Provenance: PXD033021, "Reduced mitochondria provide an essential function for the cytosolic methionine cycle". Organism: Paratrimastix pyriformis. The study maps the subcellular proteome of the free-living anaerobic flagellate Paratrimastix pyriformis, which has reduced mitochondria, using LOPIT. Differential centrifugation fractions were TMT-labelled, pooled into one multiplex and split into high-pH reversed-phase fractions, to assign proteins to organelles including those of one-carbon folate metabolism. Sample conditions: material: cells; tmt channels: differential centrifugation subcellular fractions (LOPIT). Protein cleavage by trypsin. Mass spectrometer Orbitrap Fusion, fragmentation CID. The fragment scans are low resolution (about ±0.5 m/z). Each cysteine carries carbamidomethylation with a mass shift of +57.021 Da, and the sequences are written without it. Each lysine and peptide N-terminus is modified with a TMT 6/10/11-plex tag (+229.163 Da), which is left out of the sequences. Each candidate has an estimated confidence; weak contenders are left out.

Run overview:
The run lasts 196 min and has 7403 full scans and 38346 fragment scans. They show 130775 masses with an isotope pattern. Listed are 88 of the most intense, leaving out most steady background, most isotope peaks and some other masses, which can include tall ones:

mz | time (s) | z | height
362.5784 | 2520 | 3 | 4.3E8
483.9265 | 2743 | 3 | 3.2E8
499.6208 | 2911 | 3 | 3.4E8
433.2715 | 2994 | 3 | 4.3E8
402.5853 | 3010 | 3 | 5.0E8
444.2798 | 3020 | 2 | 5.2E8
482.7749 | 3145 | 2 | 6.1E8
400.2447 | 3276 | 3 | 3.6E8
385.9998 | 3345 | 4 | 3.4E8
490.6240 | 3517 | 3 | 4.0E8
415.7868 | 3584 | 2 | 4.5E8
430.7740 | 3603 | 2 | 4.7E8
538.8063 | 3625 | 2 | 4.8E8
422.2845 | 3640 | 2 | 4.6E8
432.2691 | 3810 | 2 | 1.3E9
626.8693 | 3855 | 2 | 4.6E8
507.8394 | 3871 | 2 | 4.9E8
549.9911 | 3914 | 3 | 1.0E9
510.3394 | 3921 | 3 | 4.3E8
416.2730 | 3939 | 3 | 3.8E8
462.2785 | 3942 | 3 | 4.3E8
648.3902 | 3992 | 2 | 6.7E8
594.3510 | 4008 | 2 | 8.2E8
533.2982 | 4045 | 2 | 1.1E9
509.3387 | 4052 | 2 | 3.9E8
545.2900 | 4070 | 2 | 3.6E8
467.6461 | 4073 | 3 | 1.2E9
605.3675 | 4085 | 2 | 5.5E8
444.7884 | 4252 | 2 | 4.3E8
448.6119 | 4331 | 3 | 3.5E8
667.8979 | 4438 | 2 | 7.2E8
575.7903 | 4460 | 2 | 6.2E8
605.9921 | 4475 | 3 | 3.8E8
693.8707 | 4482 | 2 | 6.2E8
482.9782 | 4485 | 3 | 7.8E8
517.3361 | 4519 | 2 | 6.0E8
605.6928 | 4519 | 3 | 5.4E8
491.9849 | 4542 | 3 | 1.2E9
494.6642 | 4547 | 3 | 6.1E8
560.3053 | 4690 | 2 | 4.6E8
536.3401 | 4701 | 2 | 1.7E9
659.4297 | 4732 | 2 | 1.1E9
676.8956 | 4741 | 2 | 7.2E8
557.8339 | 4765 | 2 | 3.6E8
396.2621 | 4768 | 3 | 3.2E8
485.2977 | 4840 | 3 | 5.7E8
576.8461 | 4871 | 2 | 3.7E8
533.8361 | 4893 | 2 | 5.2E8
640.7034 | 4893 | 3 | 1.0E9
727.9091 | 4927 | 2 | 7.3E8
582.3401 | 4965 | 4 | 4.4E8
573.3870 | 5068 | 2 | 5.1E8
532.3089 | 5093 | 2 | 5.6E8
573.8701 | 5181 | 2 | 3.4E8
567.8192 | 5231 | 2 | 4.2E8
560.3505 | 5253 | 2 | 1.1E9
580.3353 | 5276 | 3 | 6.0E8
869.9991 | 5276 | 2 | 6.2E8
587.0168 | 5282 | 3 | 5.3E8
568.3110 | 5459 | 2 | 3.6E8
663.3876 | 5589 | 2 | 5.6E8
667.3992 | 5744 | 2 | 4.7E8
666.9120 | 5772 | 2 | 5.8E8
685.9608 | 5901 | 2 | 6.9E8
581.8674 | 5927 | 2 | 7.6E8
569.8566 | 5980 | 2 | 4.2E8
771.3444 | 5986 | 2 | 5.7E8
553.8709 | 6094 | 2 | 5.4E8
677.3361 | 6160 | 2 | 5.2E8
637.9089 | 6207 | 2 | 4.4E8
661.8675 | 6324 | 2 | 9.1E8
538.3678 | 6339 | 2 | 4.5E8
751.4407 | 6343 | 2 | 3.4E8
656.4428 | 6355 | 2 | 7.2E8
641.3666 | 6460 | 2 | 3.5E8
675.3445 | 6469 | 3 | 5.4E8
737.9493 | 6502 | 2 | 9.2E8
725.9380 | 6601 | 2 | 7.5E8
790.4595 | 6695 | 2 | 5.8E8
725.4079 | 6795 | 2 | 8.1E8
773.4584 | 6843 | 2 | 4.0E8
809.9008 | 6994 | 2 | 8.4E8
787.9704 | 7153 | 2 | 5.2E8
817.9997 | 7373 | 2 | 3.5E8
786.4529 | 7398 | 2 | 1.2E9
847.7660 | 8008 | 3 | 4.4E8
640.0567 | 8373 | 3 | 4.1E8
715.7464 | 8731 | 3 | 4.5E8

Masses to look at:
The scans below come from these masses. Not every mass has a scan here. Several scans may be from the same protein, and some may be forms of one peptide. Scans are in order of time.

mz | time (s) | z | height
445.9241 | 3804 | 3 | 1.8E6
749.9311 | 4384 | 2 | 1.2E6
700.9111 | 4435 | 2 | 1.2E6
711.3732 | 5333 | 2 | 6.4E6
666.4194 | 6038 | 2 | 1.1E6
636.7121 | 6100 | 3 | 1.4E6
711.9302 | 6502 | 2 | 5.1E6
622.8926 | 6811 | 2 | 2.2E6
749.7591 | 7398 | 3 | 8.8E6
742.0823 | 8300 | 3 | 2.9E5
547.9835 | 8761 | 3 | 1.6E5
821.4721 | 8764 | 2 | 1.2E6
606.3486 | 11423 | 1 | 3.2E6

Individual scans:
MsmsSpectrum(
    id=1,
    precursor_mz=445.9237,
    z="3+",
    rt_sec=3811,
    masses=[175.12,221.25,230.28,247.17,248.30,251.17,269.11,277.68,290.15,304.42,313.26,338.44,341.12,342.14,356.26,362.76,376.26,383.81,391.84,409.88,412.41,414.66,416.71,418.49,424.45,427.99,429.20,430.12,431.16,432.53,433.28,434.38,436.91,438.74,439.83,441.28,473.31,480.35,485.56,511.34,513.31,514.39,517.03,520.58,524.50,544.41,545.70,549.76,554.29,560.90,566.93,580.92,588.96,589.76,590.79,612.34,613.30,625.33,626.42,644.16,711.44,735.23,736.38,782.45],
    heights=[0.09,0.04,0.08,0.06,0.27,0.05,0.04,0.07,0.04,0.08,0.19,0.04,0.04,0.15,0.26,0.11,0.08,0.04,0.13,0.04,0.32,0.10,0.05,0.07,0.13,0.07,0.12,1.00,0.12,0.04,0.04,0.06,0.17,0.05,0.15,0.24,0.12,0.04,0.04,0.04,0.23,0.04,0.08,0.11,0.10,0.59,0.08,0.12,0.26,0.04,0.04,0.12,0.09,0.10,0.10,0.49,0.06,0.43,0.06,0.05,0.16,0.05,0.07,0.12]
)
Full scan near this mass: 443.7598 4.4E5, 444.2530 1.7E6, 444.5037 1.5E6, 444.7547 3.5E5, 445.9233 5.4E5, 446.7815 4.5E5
Assigned peaks: 175.12 y1 | 441.28 y3 | 554.29 y4 | 277.68 y4++ | 625.33 y5 | 313.26 y5++ | 362.76 y6++ | 412.41 y7++ | 513.31 b3 | 612.34 b4 | 711.44 b5 | 356.26 b5++ | 782.45 b6 | 391.84 b6++ | 517.03 b8++ | 514.39 b3 M+1 | 613.30 b4 M+1 | 626.42 y5 M+1
Best candidate: APDVVALHER [0.99]
Source protein: Conditioned medium factor receptor 1 (PAPYR_8008, A0ABQ8UBP1)

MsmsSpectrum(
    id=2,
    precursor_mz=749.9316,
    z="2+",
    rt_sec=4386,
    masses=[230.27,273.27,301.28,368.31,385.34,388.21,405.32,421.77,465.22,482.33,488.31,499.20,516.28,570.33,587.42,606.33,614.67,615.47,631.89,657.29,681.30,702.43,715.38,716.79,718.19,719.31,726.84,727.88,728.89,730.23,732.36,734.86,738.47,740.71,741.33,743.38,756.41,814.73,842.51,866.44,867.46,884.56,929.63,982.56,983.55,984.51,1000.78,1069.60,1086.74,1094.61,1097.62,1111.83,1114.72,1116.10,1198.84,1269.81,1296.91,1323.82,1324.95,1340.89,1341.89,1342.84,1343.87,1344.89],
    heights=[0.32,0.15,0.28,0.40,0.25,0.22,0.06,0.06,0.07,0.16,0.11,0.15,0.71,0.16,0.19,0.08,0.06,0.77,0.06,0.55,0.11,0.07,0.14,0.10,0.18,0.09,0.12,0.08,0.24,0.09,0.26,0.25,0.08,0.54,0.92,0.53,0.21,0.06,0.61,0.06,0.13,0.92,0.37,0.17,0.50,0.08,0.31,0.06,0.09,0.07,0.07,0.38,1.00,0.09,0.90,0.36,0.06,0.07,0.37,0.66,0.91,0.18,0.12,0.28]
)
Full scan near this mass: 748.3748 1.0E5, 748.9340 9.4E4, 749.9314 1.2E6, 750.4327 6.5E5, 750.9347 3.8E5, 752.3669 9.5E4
Assigned peaks: 385.34 y3 | 570.33 y5 | 657.29 y6 | 756.41 y7 | 884.56 y8 | 983.55 y9 | 1111.83 y10 | 1198.84 y11 | 301.28 b1 | 388.21 b2 | 516.28 b3 | 615.47 b4 | 743.38 b5 | 842.51 b6 | 929.63 b7 | 1000.78 b8 | 1114.72 b9 | 1324.95 b11 | 482.33 y4-NH3 | 738.47 y7-H2O | 866.44 y8-H2O | 867.46 y8-NH3 | 1094.61 y10-NH3 | 982.56 b8-H2O | 1097.62 b9-NH3 | 273.27 a1 | 488.31 a3 | 587.42 a4 | 715.38 a5 | 1086.74 a9 | 1296.91 a11 | 499.20 y4 or b3-NH3 | 741.33 p-H2O++ | 984.51 y9 M+1
Best candidate: ASQVQVSANPLR [0.99]
Source protein: Transmembrane protein (PAPYR_10091, A0ABQ8U6P1)

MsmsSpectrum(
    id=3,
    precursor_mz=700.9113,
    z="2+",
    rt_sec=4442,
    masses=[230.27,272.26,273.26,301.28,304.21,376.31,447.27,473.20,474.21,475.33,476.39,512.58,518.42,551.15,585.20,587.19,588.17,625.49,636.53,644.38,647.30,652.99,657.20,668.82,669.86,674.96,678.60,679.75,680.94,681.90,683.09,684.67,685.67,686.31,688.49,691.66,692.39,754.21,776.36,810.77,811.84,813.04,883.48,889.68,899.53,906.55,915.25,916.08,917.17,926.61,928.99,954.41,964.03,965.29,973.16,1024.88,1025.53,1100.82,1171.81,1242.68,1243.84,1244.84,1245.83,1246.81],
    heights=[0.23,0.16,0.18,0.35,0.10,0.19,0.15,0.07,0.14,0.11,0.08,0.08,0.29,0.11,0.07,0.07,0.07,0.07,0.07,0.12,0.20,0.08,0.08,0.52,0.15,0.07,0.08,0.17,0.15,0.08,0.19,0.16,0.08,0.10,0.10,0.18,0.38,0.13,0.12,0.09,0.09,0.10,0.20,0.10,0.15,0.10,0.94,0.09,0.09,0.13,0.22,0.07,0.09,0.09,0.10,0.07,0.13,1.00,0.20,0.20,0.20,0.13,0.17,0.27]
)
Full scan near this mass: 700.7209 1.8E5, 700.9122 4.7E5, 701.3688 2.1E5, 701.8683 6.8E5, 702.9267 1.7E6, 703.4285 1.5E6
Assigned peaks: 376.31 y1 | 447.27 y2 | 518.42 y3 | 647.30 y4 | 776.36 y5 | 889.68 y6 | 1100.82 y8 | 301.28 b1 | 625.49 b4 | 883.48 b6 | 954.41 b7 | 1025.53 b8 | 273.26 a1 | 692.39 p-H2O++
Best candidate: APNLEEAAK [0.99]
Source protein: Uncharacterized protein (PAPYR_3996, A0ABQ8UPF9)

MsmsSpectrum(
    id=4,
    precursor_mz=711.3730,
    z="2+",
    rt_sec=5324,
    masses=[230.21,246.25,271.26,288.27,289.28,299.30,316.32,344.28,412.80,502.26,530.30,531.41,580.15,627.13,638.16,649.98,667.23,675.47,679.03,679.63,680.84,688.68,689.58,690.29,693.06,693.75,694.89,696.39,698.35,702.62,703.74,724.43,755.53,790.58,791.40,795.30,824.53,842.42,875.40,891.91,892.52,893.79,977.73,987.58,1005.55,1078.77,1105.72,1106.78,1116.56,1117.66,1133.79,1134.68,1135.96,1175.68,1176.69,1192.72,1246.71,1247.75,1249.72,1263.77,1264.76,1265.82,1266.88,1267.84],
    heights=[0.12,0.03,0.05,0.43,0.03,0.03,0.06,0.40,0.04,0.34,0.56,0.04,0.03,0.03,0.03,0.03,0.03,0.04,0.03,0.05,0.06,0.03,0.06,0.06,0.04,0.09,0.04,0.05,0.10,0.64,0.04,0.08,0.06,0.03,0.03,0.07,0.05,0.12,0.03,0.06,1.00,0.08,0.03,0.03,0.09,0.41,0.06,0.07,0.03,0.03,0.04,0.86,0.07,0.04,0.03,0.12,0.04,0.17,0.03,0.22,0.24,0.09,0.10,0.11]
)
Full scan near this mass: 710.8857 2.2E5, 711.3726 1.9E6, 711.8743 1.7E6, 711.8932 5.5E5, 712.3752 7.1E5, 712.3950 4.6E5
Assigned peaks: 288.27 y2 | 724.43 y6 | 892.52 y8 | 1078.77 y9 | 344.28 b1 | 530.30 b2 | 698.35 b4 | 755.53 b5 | 842.42 b6 | 1005.55 b7 | 1134.68 b8 | 1247.75 b9 | 271.26 y2-NH3 | 875.40 y8-NH3 | 824.53 b6-H2O | 987.58 b7-H2O | 1116.56 b8-H2O | 1117.66 b8-NH3 | 316.32 a1 | 502.26 a2 | 702.62 p-H2O++ | 531.41 b2 M+1
Best candidate: NWPAGSYELR [0.99]
Source protein: Lipoprotein (PAPYR_8646, A0ABQ8UA65)

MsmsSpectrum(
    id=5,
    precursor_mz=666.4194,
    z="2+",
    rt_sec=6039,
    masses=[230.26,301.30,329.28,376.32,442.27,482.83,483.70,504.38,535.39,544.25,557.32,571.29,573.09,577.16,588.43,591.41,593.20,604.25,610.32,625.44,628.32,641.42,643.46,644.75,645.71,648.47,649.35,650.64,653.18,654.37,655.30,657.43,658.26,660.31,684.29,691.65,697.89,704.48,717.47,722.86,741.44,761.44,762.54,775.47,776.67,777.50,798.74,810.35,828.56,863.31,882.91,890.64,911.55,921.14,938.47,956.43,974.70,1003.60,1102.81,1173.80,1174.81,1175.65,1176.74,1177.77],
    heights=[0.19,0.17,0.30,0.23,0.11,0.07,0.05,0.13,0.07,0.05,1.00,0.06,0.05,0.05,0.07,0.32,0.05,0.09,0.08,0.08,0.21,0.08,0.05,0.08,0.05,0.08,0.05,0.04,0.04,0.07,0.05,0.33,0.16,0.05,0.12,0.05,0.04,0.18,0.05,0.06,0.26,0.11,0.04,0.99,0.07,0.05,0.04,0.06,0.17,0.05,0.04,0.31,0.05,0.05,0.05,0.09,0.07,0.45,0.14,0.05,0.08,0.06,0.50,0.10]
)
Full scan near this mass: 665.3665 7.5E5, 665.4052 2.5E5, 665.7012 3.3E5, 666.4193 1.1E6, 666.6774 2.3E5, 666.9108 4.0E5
Assigned peaks: 376.32 y1 | 504.38 y2 | 591.41 y3 | 704.48 y4 | 775.47 y5 | 890.64 y6 | 1003.60 y7 | 329.28 b1 | 442.27 b2 | 557.32 b3 | 628.32 b4 | 741.44 b5 | 828.56 b6 | 956.43 b7 | 610.32 b4-H2O | 938.47 b7-H2O | 301.30 a1 | 657.43 p-H2O++
Best candidate: VLDALSQK [0.99]
Source protein: 26S proteasome non-ATPase regulatory subunit 11 (PAPYR_1388, A0ABQ8UUI3)

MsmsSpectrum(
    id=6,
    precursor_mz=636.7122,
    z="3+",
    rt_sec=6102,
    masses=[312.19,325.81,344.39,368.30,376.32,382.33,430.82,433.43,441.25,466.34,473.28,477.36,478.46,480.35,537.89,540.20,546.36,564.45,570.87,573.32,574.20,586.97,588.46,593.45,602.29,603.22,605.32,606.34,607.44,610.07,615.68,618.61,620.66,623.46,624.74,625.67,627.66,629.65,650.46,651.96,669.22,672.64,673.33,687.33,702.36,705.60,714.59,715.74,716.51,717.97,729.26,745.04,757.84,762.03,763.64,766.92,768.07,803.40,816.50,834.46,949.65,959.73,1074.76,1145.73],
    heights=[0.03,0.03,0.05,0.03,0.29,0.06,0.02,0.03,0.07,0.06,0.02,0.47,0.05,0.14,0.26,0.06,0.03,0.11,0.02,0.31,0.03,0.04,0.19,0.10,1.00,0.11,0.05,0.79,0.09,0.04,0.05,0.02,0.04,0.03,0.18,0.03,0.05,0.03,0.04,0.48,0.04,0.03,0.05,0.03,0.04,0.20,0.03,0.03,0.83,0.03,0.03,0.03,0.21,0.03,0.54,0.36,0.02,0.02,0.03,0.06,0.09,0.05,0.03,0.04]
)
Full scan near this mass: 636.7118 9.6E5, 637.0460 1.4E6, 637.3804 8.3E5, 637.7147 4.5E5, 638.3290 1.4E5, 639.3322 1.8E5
Assigned peaks: 376.32 y1 | 477.36 y2 | 606.34 y3 | 705.60 y4 | 834.46 y5 | 949.65 y6 | 1145.73 y8 | 573.32 y8++ | 593.45 b3 | 650.46 b4 | 763.64 b5 | 430.82 b6++ | 959.73 b7 | 1074.76 b8 | 537.89 b8++ | 602.29 b9++ | 651.96 b10++ | 716.51 b11++ | 766.92 b12++ | 588.46 y3-H2O | 816.50 y5-H2O | 564.45 y8-H2O++ | 757.84 b12-H2O++ | 480.35 b2 or b7++ | 478.46 y2 M+1 | 607.44 y3 M+1
Best candidate: HLIGLPVDEVETK [0.99]
Source protein: 26S proteasome non-ATPase regulatory subunit 11 (PAPYR_1388, A0ABQ8UUI3)

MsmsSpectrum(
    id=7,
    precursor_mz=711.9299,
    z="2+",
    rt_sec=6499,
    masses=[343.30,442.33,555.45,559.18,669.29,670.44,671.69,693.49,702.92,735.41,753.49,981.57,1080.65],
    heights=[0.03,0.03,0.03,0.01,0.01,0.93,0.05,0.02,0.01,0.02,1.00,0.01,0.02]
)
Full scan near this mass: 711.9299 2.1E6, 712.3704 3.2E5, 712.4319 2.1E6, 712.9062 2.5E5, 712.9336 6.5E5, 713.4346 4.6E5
Assigned peaks: 753.49 y7 | 981.57 y9 | 1080.65 y10 | 343.30 b1 | 442.33 b2 | 555.45 b3 | 670.44 b4 | 735.41 y7-H2O
Best candidate: LVIDPPGVVER [0.99]
Source protein: tRNA pseudouridine synthase A (PAPYR_9914, A0ABQ8U9Z4)

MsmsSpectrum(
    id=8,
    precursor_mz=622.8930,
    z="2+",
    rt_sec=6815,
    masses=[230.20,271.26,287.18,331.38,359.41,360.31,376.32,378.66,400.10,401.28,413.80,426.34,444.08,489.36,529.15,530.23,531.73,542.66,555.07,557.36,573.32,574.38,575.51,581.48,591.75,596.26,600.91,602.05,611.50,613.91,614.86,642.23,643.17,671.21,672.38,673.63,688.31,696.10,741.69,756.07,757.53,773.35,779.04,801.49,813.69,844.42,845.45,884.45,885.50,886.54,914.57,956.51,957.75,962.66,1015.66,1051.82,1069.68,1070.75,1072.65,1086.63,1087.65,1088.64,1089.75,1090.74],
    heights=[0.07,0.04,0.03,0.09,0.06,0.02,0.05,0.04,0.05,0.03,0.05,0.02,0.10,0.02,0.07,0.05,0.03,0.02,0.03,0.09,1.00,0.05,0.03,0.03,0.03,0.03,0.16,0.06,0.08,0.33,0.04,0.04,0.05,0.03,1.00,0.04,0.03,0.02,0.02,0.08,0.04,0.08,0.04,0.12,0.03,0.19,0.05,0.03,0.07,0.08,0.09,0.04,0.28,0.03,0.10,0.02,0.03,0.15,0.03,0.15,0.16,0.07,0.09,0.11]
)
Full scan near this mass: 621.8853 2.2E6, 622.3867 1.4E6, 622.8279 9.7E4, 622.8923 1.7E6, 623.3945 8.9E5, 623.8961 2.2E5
Assigned peaks: 573.32 y5 | 688.31 y6 | 801.49 y7 | 914.57 y8 | 331.38 b1 | 444.08 b2 | 557.36 b3 | 672.38 b4 | 773.35 b5 | 844.42 b6 | 957.75 b7 | 1070.75 b8 | 426.34 b2-H2O | 613.91 p-H2O++ | 574.38 y5 M+1 | 845.45 b6 M+1
Best candidate: TILDTAILR [0.99]
Source protein: Conditioned medium factor receptor 1 (PAPYR_8008, A0ABQ8UBP1)

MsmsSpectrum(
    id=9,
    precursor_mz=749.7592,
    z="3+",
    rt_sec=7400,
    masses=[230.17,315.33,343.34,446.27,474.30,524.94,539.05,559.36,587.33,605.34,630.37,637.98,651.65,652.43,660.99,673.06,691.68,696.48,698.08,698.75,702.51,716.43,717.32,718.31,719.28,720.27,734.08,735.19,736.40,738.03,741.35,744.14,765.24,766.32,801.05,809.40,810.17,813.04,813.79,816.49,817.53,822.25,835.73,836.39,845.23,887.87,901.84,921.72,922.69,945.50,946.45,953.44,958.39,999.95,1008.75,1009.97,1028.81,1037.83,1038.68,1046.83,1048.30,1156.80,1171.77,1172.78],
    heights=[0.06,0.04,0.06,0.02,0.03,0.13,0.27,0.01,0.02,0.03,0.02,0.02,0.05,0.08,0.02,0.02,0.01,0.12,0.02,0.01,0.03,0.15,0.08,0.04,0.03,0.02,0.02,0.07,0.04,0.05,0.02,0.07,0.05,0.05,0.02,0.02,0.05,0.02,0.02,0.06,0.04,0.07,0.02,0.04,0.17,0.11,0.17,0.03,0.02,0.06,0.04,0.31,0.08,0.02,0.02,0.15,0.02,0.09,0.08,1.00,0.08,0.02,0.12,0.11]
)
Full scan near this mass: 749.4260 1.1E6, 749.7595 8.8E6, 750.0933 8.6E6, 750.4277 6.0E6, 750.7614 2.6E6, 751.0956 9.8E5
Assigned peaks: 630.37 y6 | 816.49 y8 | 945.50 y9 | 1171.77 y11 | 765.24 y12++ | 822.25 y13++ | 887.87 y14++ | 953.44 y15++ | 343.34 b1 | 474.30 b2 | 605.34 b3 | 539.05 b5++ | 716.43 b8++ | 809.40 b10++ | 845.23 b11++ | 901.84 b12++ | 958.39 b13++ | 946.45 y9 M+1 | 1172.78 y11 M+1
Best candidate: IMMNKPEEVSALLTGR [0.99]
Source protein: 26S proteasome non-ATPase regulatory subunit 11 (PAPYR_1388, A0ABQ8UUI3)

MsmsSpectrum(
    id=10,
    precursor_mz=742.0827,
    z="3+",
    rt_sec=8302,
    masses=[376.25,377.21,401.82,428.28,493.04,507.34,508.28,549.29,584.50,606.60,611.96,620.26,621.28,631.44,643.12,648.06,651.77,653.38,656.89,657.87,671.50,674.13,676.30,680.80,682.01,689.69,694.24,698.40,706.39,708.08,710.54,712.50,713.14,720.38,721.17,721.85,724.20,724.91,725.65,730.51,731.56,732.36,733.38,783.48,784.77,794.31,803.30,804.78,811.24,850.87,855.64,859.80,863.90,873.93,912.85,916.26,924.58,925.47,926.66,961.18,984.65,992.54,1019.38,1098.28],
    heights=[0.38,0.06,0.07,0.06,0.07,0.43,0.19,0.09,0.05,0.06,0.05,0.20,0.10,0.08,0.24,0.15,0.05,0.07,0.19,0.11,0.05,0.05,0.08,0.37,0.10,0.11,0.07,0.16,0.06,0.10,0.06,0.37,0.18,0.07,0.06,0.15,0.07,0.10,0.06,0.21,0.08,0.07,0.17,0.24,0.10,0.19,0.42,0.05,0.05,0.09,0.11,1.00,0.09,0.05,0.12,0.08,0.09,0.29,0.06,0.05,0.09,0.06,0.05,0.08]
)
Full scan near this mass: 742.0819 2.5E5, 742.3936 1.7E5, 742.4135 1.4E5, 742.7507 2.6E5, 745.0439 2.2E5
Assigned peaks: 376.25 y1 | 507.34 y2 | 620.26 y3 | 783.48 y4 | 855.64 b6 | 984.65 b7 | 493.04 b7++ | 549.29 b8++ | 606.60 b9++ | 656.89 b10++ | 721.85 b11++ | 803.30 b12++ | 859.80 b13++ | 925.47 b14++ | 648.06 b10-H2O++ | 712.50 b11-H2O++ | 377.21 y1 M+1 | 508.28 y2 M+1 | 621.28 y3 M+1
Best candidate: VALENVELNTEYLMK [0.99]
Source protein: PPM-type phosphatase domain-containing protein (PAPYR_2742, A0ABQ8UP15)

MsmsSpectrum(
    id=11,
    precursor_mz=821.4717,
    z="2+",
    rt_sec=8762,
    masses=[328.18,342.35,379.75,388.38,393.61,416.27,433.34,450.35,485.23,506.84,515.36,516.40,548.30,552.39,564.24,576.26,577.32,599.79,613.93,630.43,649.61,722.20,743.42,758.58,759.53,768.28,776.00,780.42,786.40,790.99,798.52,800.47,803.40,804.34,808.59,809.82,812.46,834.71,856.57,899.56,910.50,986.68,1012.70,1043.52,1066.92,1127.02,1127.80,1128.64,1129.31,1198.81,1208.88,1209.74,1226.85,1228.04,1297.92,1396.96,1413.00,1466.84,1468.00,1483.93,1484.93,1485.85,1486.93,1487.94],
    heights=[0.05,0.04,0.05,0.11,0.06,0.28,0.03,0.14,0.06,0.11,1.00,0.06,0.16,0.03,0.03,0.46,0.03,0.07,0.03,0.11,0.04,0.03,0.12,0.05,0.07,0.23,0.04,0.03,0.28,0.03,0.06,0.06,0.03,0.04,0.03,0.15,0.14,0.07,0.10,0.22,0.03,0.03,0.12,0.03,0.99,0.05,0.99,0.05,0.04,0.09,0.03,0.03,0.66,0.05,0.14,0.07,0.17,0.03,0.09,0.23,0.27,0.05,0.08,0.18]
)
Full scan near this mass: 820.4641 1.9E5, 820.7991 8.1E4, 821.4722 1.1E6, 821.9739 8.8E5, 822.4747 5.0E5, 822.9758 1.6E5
Assigned peaks: 515.36 y5 | 630.43 y6 | 743.42 y7 | 856.57 y8 | 1066.92 y10 | 1226.85 y11 | 613.93 y11++ | 416.27 b1 | 576.26 b2 | 786.40 b4 | 899.56 b5 | 1012.70 b6 | 1127.80 b7 | 1198.81 b8 | 1297.92 b9 | 1396.96 b10 | 1468.00 b11 | 328.18 y3-NH3 | 1208.88 y11-H2O | 768.28 b4-H2O | 388.38 a1 | 548.30 a2 | 758.58 a4 | 812.46 p-H2O++ | 516.40 y5 M+1 | 577.32 b2 M+1 | 1128.64 b7 M+1 | 1228.04 y11 M+1
Best candidate: WCPILLDAVVAR [0.99]
Source protein: Conditioned medium factor receptor 1 (PAPYR_8008, A0ABQ8UBP1)

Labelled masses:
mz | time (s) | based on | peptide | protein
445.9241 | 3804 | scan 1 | APDVVALHER | Conditioned medium factor receptor 1 (A0ABQ8UBP1)
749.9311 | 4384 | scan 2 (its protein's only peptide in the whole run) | ASQVQVSANPLR | Transmembrane protein (A0ABQ8U6P1) (rests on one peptide)
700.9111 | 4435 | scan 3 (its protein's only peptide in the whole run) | APNLEEAAK | Uncharacterized protein (A0ABQ8UPF9) (rests on one peptide)
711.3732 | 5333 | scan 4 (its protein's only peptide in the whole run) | NWPAGSYELR | Lipoprotein (A0ABQ8UA65) (rests on one peptide)
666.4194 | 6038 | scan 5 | VLDALSQK | 26S proteasome non-ATPase regulatory subunit 11 (A0ABQ8UUI3)
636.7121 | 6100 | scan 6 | HLIGLPVDEVETK | 26S proteasome non-ATPase regulatory subunit 11 (A0ABQ8UUI3)
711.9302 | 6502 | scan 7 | LVIDPPGVVER | tRNA pseudouridine synthase A (A0ABQ8U9Z4)
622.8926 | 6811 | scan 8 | TILDTAILR | Conditioned medium factor receptor 1 (A0ABQ8UBP1)
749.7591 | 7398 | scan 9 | IMMNKPEEVSALLTGR | 26S proteasome non-ATPase regulatory subunit 11 (A0ABQ8UUI3)
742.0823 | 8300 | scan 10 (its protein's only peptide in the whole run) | VALENVELNTEYLMK | PPM-type phosphatase domain-containing protein (A0ABQ8UP15) (rests on one peptide)
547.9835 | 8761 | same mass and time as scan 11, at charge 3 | WCPILLDAVVAR | Conditioned medium factor receptor 1 (A0ABQ8UBP1)
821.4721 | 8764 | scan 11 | WCPILLDAVVAR | Conditioned medium factor receptor 1 (A0ABQ8UBP1)
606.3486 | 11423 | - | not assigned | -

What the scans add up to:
- Scans 1, 8 and 11: 3 peptides of Conditioned medium factor receptor 1 (PAPYR_8008, A0ABQ8UBP1). These scans cover residues 107-115, 249-258 and 370-381 of its 452 residues.
- Scans 5, 6 and 9: 3 peptides of 26S proteasome non-ATPase regulatory subunit 11 (PAPYR_1388, A0ABQ8UUI3). These scans cover residues 223-238, 316-328 and 374-381 of its 386 residues.